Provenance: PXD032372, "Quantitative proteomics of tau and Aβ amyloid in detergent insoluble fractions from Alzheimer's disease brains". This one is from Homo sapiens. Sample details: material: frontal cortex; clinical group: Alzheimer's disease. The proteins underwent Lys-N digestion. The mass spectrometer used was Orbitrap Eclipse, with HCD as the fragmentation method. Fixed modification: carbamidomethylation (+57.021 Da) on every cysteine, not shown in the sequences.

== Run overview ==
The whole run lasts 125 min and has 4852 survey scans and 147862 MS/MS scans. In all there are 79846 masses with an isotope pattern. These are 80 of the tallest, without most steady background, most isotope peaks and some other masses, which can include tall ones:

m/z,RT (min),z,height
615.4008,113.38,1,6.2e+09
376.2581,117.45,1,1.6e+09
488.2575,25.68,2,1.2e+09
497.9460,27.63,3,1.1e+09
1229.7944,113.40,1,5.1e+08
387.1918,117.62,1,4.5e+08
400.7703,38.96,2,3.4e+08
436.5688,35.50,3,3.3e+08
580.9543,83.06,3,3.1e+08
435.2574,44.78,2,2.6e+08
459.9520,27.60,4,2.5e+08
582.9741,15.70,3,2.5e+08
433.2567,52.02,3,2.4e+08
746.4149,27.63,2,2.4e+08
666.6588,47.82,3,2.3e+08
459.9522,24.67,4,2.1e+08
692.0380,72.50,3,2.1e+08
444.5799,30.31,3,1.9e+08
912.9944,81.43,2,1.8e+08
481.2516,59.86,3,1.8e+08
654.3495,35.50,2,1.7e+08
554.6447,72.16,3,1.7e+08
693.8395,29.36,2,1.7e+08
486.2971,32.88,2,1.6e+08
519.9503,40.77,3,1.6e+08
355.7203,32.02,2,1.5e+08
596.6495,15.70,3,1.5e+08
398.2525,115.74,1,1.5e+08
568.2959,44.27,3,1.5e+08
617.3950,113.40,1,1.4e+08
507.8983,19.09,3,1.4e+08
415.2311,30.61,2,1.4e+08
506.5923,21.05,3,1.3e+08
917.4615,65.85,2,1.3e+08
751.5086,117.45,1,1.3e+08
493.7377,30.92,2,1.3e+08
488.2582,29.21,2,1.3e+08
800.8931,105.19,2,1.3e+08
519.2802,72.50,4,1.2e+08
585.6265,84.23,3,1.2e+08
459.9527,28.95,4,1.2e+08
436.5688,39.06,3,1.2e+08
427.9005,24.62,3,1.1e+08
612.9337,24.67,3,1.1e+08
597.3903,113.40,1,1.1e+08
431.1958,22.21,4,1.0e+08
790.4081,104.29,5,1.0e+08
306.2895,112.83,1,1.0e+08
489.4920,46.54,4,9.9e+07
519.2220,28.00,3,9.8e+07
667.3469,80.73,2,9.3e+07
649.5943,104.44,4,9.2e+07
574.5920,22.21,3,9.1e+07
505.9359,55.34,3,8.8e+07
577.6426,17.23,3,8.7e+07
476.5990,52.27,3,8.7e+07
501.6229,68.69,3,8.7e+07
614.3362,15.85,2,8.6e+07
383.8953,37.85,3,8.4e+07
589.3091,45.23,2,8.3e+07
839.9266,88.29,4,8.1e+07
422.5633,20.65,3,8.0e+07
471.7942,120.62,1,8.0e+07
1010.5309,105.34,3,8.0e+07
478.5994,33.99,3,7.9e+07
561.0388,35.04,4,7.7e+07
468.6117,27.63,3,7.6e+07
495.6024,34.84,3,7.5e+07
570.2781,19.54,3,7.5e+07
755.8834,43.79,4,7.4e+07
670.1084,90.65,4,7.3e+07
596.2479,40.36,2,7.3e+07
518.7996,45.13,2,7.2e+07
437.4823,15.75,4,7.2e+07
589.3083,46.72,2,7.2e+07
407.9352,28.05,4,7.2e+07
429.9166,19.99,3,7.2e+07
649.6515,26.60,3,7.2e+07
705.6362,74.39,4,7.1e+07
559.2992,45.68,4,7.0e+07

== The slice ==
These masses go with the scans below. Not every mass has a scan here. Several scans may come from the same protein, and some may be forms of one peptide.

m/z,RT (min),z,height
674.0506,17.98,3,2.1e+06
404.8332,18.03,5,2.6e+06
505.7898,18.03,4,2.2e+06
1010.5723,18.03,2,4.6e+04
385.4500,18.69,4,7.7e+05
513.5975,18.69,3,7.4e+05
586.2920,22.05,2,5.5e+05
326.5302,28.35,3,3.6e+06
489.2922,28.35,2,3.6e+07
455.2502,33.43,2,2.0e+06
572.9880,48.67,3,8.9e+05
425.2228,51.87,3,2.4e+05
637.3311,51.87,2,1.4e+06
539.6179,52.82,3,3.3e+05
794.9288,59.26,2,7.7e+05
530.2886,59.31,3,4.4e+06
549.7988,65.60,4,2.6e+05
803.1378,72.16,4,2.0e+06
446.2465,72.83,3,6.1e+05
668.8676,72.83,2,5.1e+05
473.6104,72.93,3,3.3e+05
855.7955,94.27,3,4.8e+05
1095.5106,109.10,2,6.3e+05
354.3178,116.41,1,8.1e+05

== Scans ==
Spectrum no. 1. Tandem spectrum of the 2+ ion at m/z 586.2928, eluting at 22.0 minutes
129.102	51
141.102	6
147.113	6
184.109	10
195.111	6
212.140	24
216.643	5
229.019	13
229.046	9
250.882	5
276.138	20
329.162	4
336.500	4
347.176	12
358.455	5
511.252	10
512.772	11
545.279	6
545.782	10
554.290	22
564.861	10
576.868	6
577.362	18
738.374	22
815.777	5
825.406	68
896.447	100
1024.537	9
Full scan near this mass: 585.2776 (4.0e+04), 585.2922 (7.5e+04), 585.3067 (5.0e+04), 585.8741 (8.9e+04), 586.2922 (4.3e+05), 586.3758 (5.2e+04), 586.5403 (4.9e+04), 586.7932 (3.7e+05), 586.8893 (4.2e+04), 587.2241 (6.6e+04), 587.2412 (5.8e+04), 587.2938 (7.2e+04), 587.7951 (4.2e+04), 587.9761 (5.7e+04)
First choice: M[+15.9949]KASGTLREY - 90%
Protein: Large ribosomal subunit protein eL20 (RPL18A, Q02543)
Peaks accounted for: 212.140 b2-CH4SO | 276.138 b2 | 329.162 b3-H2O | 347.176 b3 | 512.772 y9++ | 554.290 precursor-CH4SO++ | 738.374 y6 | 825.406 y7 | 896.447 y8 | 1024.537 y9

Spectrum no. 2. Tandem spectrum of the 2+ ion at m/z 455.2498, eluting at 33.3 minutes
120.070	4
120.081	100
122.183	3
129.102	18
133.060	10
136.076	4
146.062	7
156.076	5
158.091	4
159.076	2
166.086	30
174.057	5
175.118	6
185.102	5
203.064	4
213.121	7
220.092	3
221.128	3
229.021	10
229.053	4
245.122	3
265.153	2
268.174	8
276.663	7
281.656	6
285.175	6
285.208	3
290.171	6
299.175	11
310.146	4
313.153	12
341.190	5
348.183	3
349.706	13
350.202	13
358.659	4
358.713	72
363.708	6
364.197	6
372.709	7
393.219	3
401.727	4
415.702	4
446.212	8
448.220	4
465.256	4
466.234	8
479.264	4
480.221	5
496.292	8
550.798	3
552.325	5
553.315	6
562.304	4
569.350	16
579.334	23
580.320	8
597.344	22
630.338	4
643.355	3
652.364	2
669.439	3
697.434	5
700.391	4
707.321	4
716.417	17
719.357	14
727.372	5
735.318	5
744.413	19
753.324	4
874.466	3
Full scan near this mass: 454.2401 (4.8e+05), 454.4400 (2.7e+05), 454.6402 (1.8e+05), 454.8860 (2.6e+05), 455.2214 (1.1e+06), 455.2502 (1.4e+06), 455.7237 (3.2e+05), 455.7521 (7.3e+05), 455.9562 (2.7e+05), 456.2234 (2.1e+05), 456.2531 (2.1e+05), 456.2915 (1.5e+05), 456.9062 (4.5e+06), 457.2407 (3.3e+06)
First choice: KRPNTFF - 75%
Protein: Large ribosomal subunit protein eL20 (RPL18A, Q02543), if the peptide is right
Peaks accounted for: 120.081 imm. F | 166.086 y1 | 268.174 b2-NH3 | 290.171 b5-H2O++ | 299.175 b5++ | 313.153 y2 | 363.708 b6-H2O++ | 364.197 b6-NH3++ | 372.709 b6++ | 479.264 b4-NH3 | 496.292 b4 | 569.350 a5 | 579.334 b5-H2O | 580.320 b5-NH3 | 597.344 b5 | 716.417 a6 | 744.413 b6

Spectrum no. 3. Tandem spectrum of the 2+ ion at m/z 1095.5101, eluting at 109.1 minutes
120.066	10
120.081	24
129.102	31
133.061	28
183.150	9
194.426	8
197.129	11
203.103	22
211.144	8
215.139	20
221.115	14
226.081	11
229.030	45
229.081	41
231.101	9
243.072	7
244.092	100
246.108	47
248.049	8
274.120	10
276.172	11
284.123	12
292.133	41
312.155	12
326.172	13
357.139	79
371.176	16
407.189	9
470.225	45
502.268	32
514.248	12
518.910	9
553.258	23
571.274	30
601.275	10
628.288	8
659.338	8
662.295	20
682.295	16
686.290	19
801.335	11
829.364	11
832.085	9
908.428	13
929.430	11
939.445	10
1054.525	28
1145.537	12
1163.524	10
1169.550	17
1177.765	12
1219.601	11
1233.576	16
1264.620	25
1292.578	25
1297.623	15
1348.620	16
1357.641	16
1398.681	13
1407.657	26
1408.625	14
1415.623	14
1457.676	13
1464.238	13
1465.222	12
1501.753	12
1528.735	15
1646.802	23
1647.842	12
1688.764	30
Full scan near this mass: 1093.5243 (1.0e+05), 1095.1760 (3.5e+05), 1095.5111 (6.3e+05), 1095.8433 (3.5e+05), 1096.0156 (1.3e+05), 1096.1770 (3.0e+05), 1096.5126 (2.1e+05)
First choice: [+42.0106]-ASLDDPGEVREGFLCPLCL - 90%
Protein: Rabenosyn-5 (RBSN, Q9H1K0)
Peaks accounted for: 120.081 imm. F | 274.120 y2-H2O | 292.133 y2 | 502.268 y4 | 662.295 y5 | 1264.620 y10 | 1415.623 b13 | 1528.735 b14 | 1646.802 y14 | 1688.764 b15

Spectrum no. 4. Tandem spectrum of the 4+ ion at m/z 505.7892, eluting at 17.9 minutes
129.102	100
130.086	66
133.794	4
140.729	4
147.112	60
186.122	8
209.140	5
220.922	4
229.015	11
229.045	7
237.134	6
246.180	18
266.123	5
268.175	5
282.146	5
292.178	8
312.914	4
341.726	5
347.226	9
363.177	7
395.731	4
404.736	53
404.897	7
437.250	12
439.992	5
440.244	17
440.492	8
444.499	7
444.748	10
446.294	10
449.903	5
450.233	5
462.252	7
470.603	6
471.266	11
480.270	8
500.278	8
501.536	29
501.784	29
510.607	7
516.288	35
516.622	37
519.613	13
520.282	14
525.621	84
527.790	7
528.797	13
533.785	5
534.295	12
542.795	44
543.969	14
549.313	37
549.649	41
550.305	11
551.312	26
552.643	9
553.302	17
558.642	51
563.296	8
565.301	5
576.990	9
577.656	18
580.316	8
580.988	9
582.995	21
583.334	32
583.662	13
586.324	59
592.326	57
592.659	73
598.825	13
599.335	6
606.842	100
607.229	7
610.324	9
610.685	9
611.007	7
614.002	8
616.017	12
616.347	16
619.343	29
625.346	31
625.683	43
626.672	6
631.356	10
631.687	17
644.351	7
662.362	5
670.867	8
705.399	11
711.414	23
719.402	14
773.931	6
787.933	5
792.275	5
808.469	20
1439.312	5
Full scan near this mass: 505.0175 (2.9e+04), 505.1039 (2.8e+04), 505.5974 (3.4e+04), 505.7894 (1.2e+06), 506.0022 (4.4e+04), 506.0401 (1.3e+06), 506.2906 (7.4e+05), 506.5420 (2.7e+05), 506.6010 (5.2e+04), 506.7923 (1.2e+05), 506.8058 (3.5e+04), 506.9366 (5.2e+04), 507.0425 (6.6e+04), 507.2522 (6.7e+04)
First choice: KRAVAREESGKPGAHVTVK - 99%
Protein: Heterogeneous nuclear ribonucleoproteins A2/B1 (HNRNPA2B1, P22626)
Peaks accounted for: 129.102 y1-H2O | 130.086 y1-NH3 | 147.112 y1 | 186.122 int(GK) | 209.140 int(HV-CO) | 237.134 int(HV) | 246.180 y2 | 266.123 int(GAH) | 268.175 b2-NH3 | 292.178 y5++ | 341.726 b6++ | 347.226 y3 | 363.177 int(PGAH) | 395.731 y8-H2O++ | 404.736 y8++ | 404.897 b11+++ | 437.250 b12+++ | 446.294 y4 | 462.252 b8-NH3++ | 501.536 precursor-NH3++++ | 501.784 precursor-NH3++++ isotope | 525.621 b15+++ | 533.785 b10-H2O++ | 542.795 b10++ | 558.642 b16+++ | 563.296 int(PGAHVT) | 592.326 b17+++ | 592.659 b17+++ isotope | 606.842 b11++ | 625.346 b18+++ | 625.683 b18+++ isotope | 631.356 y18+++ | 631.687 y18+++ isotope | 711.414 y7 | 719.402 b14++ | 787.933 b15++ | 808.469 y8

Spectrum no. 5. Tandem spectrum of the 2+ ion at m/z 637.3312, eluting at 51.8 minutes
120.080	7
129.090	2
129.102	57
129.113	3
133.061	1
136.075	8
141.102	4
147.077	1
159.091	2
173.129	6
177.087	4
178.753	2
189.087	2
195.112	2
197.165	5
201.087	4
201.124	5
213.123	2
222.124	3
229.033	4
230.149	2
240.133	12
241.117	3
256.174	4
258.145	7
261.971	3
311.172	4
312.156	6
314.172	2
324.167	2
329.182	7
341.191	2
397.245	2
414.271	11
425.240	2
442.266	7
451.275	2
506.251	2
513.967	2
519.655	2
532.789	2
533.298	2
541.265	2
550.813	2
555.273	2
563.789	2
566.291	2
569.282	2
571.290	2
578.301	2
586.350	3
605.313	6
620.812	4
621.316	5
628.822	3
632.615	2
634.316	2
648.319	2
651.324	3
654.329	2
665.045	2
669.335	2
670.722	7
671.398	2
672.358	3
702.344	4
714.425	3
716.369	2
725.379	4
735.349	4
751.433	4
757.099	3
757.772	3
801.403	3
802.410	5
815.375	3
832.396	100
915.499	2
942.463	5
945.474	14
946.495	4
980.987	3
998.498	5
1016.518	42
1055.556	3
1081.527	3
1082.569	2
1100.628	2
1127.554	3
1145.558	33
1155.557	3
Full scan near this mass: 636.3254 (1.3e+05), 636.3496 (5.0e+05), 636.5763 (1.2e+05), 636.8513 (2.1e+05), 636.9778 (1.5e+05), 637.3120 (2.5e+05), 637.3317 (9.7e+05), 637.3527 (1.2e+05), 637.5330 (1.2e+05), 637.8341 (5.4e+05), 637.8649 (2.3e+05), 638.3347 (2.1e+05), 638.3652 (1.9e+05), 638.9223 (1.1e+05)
First choice: KEAIPSRFYY - 99%
Protein: Glycerophosphocholine cholinephosphodiesterase ENPP6 (ENPP6, Q6UWR7)
Peaks accounted for: 120.080 imm. F | 129.113 imm. R | 136.075 imm. Y | 201.087 int(EA) | 230.149 a2 | 240.133 b2-H2O | 241.117 b2-NH3 | 258.145 b2 | 311.172 b3-H2O | 312.156 b3-NH3 | 314.172 int(EAI) | 329.182 b3 | 341.191 int(PSR) | 414.271 a4 | 425.240 b4-NH3 | 442.266 b4 | 628.822 precursor-NH3++ | 648.319 y4 | 651.324 int(PSRFY) | 735.349 y5 | 815.375 y6-NH3 | 832.396 y6 | 945.474 y7 | 998.498 y8-H2O | 1016.518 y8 | 1127.554 y9-H2O | 1145.558 y9

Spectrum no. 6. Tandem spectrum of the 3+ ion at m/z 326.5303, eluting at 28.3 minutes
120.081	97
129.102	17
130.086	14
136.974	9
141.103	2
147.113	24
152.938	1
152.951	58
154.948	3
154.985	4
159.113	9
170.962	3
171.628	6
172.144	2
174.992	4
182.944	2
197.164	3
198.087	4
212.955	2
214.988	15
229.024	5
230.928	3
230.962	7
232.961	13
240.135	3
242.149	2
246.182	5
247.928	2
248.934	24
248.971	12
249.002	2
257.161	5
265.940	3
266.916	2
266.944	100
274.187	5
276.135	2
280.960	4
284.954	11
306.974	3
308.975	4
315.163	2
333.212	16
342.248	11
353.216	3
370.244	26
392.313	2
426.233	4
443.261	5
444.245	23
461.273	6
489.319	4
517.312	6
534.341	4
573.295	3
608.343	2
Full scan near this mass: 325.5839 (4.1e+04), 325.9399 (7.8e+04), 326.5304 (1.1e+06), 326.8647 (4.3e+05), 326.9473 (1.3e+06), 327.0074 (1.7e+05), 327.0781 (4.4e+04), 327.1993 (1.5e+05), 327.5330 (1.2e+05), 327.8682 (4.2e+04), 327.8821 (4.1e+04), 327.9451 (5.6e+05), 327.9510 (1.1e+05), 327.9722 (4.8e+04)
First choice: KAGIFQSVK - 99%
Protein: Cytochrome c oxidase subunit 6C (COX6C, P09669)
Peaks accounted for: 120.081 b3-H2O++ | 129.102 y1-H2O | 130.086 y1-NH3 | 147.113 y1 | 172.144 a2 | 240.135 b3-NH3 | 242.149 int(AGI) | 246.182 y2 | 257.161 b3 | 315.163 int(QSV) | 333.212 y3 | 342.248 a4 | 353.216 b4-NH3 | 370.244 b4 | 443.261 y4-H2O | 444.245 y4-NH3 | 461.273 y4 | 489.319 a5 | 517.312 b5 | 608.343 y5

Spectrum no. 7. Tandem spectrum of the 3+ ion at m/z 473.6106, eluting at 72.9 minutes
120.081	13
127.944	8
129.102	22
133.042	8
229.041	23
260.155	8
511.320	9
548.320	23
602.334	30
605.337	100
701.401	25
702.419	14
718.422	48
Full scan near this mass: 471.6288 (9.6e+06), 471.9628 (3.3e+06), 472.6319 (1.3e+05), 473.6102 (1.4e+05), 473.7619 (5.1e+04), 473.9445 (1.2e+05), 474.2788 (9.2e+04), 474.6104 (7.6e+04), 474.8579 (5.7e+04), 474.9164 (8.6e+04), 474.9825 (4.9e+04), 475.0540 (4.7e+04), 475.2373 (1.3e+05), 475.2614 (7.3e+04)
First choice: KLLSCVLGPRLY - 90%
Protein: Phosphatidylserine lipase ABHD16A (ABHD16A, O95870)
Peaks accounted for: 133.042 imm. C(cam) | 548.320 y4 | 602.334 b5 | 605.337 y5 | 701.401 b6 | 718.422 y6

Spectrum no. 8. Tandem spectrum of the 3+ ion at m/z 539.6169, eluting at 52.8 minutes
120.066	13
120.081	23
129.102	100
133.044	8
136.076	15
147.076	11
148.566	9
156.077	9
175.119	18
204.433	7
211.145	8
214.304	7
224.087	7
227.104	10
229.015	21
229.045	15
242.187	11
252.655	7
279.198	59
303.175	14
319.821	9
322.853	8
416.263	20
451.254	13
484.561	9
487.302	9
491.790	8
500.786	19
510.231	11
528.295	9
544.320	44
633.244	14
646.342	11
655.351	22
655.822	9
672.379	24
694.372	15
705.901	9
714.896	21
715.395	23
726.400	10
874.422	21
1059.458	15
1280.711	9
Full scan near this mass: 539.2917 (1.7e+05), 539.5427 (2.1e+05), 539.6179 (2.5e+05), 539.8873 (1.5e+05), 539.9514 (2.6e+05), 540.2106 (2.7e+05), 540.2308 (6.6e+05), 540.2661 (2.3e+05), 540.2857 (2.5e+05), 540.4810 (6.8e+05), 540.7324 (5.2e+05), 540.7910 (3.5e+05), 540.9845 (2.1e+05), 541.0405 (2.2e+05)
First choice: KLPFTDGDAQQLQR - 99%
Protein: Rap1 GTPase-activating protein 2 (RAP1GAP2, Q684P5)
Peaks accounted for: 120.081 imm. F | 175.119 y1 | 242.187 b2 | 303.175 y2 | 416.263 y3 | 544.320 y4 | 655.351 y5-NH3 | 672.379 y5

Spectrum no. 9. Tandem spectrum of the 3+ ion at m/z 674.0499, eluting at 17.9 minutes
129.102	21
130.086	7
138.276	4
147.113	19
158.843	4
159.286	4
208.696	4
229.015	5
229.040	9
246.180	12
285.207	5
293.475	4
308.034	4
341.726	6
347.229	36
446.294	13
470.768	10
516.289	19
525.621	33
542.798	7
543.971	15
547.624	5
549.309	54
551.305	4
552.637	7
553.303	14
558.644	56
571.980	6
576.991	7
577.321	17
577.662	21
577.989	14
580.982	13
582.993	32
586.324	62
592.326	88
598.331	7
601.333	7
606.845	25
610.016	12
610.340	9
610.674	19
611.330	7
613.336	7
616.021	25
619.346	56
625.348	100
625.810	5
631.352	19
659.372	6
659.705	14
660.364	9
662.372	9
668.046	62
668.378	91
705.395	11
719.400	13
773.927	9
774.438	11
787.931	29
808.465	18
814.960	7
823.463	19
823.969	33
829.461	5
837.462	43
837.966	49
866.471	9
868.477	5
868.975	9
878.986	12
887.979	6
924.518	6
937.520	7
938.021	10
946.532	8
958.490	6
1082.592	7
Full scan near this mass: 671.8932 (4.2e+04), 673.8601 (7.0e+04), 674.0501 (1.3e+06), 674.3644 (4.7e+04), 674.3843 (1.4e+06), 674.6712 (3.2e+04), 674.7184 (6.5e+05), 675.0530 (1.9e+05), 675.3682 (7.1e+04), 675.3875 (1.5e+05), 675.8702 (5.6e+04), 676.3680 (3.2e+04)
Same neutral mass as scan 4, in a different charge state and at about the same time. Shared peaks include scan 4's b14++, b15++, y1, y2, y3, y4, y8 and y18+++.
First choice: KRAVAREESGKPGAHVTVK - 99%
Protein: Heterogeneous nuclear ribonucleoproteins A2/B1 (HNRNPA2B1, P22626)
Peaks accounted for: 129.102 y1-H2O | 130.086 y1-NH3 | 147.113 y1 | 246.180 y2 | 285.207 b2 | 341.726 b6++ | 347.229 y3 | 446.294 y4 | 470.768 b8++ | 542.798 b10++ | 598.331 b11-NH3++ | 606.845 b11++ | 631.352 y18+++ | 668.046 precursor-H2O+++ | 668.378 precursor-NH3+++ | 719.400 b14++ | 787.931 b15++ | 808.465 y8 | 837.462 b16++ | 837.966 b16++ isotope | 868.477 y17++ | 868.975 y17++ isotope | 878.986 b17-H2O++ | 887.979 b17++ | 937.520 b18++ | 938.021 y18-NH3++ | 946.532 y18++

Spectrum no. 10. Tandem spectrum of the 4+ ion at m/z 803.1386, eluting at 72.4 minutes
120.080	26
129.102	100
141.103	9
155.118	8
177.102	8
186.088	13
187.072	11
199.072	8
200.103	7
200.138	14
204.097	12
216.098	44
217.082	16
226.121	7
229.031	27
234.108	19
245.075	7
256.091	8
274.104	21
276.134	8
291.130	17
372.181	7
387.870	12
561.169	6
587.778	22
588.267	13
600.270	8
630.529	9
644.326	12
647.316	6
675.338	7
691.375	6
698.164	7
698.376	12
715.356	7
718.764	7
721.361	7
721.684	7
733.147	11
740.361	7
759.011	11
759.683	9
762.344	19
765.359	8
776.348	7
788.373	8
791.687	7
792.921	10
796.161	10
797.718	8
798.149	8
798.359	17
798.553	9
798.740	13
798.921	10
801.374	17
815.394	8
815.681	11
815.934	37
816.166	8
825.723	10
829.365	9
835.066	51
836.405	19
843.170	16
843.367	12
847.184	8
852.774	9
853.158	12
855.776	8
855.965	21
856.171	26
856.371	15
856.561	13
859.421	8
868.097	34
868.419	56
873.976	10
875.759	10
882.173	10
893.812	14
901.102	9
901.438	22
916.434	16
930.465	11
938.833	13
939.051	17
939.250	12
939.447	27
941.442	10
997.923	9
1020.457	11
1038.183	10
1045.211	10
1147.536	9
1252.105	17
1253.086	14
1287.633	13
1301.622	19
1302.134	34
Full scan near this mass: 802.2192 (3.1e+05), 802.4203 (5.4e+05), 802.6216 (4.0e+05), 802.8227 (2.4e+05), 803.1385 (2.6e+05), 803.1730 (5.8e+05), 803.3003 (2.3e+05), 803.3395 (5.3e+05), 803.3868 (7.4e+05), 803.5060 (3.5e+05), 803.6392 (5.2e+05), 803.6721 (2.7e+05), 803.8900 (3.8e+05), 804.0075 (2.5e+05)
First choice: unknown

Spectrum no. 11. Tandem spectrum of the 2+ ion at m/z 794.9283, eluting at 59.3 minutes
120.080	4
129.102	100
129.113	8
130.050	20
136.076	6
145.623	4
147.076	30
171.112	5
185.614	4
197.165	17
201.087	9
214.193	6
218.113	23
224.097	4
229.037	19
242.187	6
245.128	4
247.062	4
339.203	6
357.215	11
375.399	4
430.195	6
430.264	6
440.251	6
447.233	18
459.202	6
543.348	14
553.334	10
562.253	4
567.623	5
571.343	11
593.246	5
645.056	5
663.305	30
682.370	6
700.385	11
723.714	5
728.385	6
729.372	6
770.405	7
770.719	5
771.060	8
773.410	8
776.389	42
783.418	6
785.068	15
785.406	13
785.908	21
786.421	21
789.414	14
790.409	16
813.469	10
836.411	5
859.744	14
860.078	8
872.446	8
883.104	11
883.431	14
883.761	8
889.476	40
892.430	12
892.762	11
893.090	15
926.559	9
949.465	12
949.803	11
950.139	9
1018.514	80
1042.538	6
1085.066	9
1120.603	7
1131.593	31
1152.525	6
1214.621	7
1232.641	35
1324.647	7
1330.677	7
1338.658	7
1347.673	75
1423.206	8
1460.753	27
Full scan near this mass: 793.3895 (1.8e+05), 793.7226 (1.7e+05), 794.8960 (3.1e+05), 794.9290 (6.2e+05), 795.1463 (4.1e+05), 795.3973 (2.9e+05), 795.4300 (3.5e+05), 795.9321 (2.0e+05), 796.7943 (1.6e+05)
First choice: KIDTIEIITDRQSG - 99%
Protein: Heterogeneous nuclear ribonucleoproteins A2/B1 (HNRNPA2B1, P22626)
Peaks accounted for: 129.113 imm. R | 214.193 a2 | 242.187 b2 | 339.203 b3-H2O | 357.215 b3 | 440.251 b4-H2O | 447.233 y4 | 543.348 a5 | 553.334 b5-H2O | 562.253 y5 | 571.343 b5 | 663.305 y6 | 682.370 b6-H2O | 700.385 b6 | 776.389 y7 | 786.421 precursor-NH3++ | 813.469 b7 | 872.446 y8-NH3 | 889.476 y8 | 926.559 b8 | 1018.514 y9 | 1131.593 y10 | 1214.621 y11-H2O | 1232.641 y11 | 1347.673 y12 | 1460.753 y13

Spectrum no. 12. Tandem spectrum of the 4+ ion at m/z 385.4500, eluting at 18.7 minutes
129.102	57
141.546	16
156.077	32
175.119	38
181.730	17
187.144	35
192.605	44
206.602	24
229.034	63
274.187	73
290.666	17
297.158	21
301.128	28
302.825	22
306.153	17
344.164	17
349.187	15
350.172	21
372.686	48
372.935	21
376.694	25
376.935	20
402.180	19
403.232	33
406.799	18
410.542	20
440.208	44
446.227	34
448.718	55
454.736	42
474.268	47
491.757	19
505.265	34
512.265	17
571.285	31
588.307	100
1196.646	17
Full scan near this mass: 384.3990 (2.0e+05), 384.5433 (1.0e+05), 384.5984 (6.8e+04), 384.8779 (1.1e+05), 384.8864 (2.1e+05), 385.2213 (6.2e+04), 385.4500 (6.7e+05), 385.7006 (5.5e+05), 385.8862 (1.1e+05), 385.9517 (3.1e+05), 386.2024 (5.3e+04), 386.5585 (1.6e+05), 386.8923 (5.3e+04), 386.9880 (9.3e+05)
First choice: KYHTINGHNAEVR - 99%
Protein: Heterogeneous nuclear ribonucleoproteins A2/B1 (HNRNPA2B1, P22626)
Peaks accounted for: 175.119 y1 | 206.602 b3-NH3++ | 274.187 y2 | 301.128 int(YH) | 402.180 int(YHT) | 403.232 y3 | 440.208 y8-NH3++ | 448.718 y8++ | 474.268 y4 | 505.265 y9++ | 512.265 b4-H2O | 571.285 y5-NH3 | 588.307 y5

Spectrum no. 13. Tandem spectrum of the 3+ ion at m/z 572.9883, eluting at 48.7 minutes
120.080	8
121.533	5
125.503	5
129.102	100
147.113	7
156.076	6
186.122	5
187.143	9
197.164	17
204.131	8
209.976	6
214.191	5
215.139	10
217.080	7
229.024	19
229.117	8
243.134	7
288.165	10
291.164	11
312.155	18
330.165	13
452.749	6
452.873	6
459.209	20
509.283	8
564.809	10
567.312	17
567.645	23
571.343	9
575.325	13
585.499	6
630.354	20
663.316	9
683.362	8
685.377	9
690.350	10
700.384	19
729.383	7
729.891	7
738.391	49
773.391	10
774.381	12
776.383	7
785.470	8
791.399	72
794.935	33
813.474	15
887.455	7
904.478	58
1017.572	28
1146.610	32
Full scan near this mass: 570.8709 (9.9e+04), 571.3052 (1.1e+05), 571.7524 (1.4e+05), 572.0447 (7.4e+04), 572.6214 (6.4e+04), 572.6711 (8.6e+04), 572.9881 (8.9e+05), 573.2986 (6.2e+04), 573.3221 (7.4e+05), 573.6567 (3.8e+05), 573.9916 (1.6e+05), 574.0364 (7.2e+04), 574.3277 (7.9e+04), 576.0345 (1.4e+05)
Compared with scan 11, this peptide measures about 128.10 Da heavier. The peaks in common include scan 11's b5, b6 and b7. Moved by the same mass: scan 11's y4 to 575.325 (y5 here), y5 to 690.350 (y6 here), y6 to 791.399 (y7 here), y7 to 904.478 (y8 here), y8 to 1017.572 (y9 here).
First choice: KIDTIEIITDRQSGK - 99%
Protein: Heterogeneous nuclear ribonucleoproteins A2/B1 (HNRNPA2B1, P22626)
Peaks accounted for: 129.102 y1-H2O | 147.113 y1 | 186.122 y2-H2O | 187.143 int(TI-CO) | 204.131 y2 | 214.191 a2 | 215.139 int(TI) | 217.080 int(DT) | 229.117 int(ID) | 243.134 int(IE) | 288.165 y5++ | 291.164 y3 | 312.155 int(IDT-H2O) | 330.165 int(IDT) | 452.749 y8++ | 459.209 int(DTIE) | 509.283 y9++ | 564.809 y10-H2O++ | 567.312 precursor-NH3+++ | 567.645 precursor-NH3+++ isotope | 571.343 b5 | 575.325 y5 | 630.354 y11++ | 683.362 b6-NH3 | 690.350 y6 | 700.384 b6 | 729.383 y13-H2O++ | 729.891 y13-H2O++ isotope | 738.391 y13++ | 773.391 y7-H2O | 774.381 y7-NH3 | 785.470 a7 | 791.399 y7 | 794.935 y14++ | 813.474 b7 | 887.455 y8-NH3 | 904.478 y8 | 1017.572 y9 | 1146.610 y10

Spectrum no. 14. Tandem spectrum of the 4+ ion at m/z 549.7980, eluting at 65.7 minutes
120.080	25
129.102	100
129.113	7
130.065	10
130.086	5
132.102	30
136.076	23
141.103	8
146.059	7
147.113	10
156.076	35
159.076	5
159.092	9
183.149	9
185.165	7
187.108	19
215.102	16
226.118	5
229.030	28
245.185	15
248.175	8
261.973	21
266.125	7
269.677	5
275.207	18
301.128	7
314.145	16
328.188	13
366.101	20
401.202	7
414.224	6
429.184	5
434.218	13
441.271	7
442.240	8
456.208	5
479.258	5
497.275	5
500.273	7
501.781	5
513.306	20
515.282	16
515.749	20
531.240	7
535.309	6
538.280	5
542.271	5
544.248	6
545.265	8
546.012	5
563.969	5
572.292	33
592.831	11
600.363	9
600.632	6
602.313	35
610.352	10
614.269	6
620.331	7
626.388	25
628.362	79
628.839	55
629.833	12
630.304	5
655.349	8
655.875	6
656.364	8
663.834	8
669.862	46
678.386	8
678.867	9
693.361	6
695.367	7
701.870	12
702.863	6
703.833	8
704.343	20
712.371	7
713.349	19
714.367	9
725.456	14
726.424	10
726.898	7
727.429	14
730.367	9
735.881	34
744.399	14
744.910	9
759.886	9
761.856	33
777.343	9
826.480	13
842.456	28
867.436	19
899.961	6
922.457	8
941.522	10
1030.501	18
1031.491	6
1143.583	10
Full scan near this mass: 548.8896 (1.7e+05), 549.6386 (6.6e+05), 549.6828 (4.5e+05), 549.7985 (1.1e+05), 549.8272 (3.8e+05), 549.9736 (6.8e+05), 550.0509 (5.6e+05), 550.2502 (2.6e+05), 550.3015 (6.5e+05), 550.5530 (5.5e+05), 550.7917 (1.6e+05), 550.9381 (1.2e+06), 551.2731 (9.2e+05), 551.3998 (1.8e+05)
First choice: KDLRM[+15.9949]LRKEHQ[+0.9840]QELEIL - 45% / KDLRM[+15.9949]LRKEHQQ[+0.9840]ELEIL - 20%
These differ only in where the modification sits.
Protein: Golgin subfamily A member 4 (GOLGA4, Q13439), if the peptide is right
Fragments explained for the first candidate: 129.113 imm. R | 132.102 y1 | 226.118 b2-H2O | 245.185 y2 | 513.306 b4 | 712.371 y11++ | 726.898 b11++ | 744.399 y6 | 842.456 y13++

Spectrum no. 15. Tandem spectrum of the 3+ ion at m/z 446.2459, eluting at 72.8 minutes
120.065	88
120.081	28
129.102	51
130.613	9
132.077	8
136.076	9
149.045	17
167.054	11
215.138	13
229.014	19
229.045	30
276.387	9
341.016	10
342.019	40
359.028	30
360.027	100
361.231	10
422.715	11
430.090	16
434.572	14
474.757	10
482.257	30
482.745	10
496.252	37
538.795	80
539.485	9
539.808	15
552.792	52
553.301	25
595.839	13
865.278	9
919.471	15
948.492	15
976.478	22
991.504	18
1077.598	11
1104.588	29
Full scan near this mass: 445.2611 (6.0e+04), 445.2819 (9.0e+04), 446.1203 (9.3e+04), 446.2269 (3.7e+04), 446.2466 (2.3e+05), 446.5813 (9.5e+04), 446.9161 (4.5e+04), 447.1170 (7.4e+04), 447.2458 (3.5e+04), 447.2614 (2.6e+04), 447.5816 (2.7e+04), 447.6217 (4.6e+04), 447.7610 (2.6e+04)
First choice: KGPEFREFLLT - 90%
Protein: Rap1 GTPase-activating protein 2 (RAP1GAP2, Q684P5)
Peaks accounted for: 120.065 y1 | 120.081 imm. F | 215.138 y2-H2O | 422.715 b7++ | 496.252 b8++ | 552.792 b9++ | 991.504 b8 | 1104.588 b9

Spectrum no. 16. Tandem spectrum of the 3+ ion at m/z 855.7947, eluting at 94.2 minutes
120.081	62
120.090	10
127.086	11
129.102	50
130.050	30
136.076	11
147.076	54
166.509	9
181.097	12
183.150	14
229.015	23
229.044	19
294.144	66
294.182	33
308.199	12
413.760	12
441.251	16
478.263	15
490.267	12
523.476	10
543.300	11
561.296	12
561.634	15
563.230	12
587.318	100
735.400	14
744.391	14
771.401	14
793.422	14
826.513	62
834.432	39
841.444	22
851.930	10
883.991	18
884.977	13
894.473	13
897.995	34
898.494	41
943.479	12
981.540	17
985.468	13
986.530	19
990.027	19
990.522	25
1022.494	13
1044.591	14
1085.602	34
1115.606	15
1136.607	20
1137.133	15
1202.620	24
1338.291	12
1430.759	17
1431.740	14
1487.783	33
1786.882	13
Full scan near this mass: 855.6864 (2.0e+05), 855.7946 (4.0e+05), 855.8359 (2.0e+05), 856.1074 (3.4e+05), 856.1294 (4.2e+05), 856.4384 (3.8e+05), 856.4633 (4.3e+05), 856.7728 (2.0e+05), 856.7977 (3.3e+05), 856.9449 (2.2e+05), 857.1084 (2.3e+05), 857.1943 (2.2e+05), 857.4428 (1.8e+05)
First choice: KVSVTAREDVPTFGPPLPSPPVFQ - 99%
Protein: Rap1 GTPase-activating protein 2 (RAP1GAP2, Q684P5)
Peaks accounted for: 120.081 imm. F | 130.050 y1-NH3 | 147.076 y1 | 294.144 y2 | 294.182 int(PPV) | 308.199 int(PPL) | 441.251 int(PPVF) | 478.263 int(PSPPV) | 490.267 y4 | 543.300 b10++ | 587.318 y5 | 735.400 b14-H2O++ | 744.391 b14++ | 771.401 y7 | 841.444 b16++ | 897.995 b17++ | 898.494 b17++ isotope | 981.540 y9 | 986.530 b9 | 990.027 b19++ | 990.522 y18++ | 1085.602 b10 | 1136.607 b22++ | 1430.759 b13 | 1487.783 b14

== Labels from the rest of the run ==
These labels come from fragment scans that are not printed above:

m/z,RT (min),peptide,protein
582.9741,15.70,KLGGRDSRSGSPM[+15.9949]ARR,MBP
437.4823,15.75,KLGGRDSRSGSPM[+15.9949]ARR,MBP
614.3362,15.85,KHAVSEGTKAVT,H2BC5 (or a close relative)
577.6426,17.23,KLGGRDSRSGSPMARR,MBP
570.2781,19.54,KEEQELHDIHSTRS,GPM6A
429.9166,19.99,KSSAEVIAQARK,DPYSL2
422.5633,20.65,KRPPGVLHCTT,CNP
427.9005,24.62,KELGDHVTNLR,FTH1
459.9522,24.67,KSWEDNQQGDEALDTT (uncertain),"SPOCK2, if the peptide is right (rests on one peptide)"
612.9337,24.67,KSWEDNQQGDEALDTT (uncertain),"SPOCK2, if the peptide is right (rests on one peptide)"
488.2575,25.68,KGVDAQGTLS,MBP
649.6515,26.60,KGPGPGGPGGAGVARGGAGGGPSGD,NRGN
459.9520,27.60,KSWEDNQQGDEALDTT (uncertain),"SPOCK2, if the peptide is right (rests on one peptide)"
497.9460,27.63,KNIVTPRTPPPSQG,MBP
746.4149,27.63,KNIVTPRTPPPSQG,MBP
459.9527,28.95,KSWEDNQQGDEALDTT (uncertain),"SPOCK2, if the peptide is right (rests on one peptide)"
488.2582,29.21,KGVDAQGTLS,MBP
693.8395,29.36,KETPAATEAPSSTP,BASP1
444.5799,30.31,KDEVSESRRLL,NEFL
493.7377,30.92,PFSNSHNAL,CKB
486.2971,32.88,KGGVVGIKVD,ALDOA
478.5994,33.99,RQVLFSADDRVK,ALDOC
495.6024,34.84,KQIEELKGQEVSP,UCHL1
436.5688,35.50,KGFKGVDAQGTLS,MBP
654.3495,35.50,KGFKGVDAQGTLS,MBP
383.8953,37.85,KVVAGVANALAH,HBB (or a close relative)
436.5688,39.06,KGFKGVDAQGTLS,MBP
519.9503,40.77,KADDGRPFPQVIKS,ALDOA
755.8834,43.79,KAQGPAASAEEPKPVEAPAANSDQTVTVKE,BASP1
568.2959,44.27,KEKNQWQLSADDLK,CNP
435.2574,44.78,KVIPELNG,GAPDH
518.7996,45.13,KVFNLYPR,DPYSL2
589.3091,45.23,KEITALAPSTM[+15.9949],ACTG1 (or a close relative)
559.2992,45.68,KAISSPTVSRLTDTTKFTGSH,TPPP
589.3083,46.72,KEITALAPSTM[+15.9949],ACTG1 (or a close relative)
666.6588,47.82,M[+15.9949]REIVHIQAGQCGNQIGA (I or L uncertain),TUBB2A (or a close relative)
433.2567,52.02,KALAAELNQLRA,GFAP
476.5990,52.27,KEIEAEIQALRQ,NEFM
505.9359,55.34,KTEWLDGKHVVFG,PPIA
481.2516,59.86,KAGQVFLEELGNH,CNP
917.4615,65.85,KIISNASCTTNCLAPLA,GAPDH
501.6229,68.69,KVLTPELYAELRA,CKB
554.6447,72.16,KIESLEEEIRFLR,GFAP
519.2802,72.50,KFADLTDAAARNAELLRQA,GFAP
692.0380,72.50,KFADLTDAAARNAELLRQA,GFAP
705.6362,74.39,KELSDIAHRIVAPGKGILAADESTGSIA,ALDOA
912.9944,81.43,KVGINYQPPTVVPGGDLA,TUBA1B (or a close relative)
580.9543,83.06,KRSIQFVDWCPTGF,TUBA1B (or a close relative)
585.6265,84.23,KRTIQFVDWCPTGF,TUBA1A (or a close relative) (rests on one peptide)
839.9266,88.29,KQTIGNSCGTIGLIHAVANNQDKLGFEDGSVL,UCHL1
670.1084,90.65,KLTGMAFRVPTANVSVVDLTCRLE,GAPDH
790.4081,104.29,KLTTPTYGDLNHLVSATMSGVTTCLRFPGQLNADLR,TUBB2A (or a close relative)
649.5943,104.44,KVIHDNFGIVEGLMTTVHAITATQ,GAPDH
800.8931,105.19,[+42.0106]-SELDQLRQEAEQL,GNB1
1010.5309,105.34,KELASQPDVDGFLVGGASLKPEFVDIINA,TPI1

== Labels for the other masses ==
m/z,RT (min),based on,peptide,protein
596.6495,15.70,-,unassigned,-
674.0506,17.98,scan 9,KRAVAREESGKPGAHVTVK,HNRNPA2B1
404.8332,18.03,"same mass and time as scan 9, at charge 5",KRAVAREESGKPGAHVTVK,HNRNPA2B1
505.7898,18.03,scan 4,KRAVAREESGKPGAHVTVK,HNRNPA2B1
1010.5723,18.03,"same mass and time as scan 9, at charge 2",KRAVAREESGKPGAHVTVK,HNRNPA2B1
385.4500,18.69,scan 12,KYHTINGHNAEVR,HNRNPA2B1
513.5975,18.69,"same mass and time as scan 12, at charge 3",KYHTINGHNAEVR,HNRNPA2B1
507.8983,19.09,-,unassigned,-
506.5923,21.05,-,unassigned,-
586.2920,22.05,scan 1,M[+15.9949]KASGTLREY,RPL18A
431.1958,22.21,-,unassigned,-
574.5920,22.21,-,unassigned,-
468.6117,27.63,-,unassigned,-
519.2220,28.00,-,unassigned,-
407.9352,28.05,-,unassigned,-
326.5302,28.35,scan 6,KAGIFQSVK,COX6C
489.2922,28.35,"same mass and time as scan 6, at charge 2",KAGIFQSVK,COX6C
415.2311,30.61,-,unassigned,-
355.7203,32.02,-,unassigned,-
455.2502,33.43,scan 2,KRPNTFF (uncertain),"RPL18A, if the peptide is right"
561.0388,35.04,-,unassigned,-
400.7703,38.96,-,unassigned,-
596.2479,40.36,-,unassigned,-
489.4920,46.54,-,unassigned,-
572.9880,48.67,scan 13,KIDTIEIITDRQSGK,HNRNPA2B1
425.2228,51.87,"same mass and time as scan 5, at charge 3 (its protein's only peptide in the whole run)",KEAIPSRFYY,ENPP6 (rests on one peptide)
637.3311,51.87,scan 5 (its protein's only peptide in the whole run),KEAIPSRFYY,ENPP6 (rests on one peptide)
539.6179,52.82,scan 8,KLPFTDGDAQQLQR,RAP1GAP2
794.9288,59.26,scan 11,KIDTIEIITDRQSG,HNRNPA2B1
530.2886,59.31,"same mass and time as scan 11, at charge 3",KIDTIEIITDRQSG,HNRNPA2B1
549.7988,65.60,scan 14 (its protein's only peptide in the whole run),KDLRM[+15.9949]LRKEHQ[+0.9840]QELEIL (only a guess),"GOLGA4, if the peptide is right (rests on one peptide)"
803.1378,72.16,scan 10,unassigned,-
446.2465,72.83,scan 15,KGPEFREFLLT,RAP1GAP2
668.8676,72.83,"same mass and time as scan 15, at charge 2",KGPEFREFLLT,RAP1GAP2
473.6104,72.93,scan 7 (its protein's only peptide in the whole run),KLLSCVLGPRLY,ABHD16A (rests on one peptide)
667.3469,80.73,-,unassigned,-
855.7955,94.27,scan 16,KVSVTAREDVPTFGPPLPSPPVFQ,RAP1GAP2
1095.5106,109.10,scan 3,[+42.0106]-ASLDDPGEVREGFLCPLCL,RBSN
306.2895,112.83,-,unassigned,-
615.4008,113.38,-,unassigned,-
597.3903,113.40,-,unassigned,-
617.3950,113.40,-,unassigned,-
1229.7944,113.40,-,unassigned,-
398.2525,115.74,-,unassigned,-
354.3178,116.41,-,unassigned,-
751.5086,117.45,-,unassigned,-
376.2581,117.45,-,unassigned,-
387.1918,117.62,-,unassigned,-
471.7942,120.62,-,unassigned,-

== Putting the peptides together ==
- Scans 4, 9, 11, 12 and 13: 4 peptides of Heterogeneous nuclear ribonucleoproteins A2/B1 (HNRNPA2B1, P22626). These scans cover residues 94-112, 137-151 and 173-185 of its 353 residues.
- Scans 8, 15 and 16: 3 peptides of Rap1 GTPase-activating protein 2 (RAP1GAP2, Q684P5). These scans cover residues 338-351 and 400-434 of its 730 residues.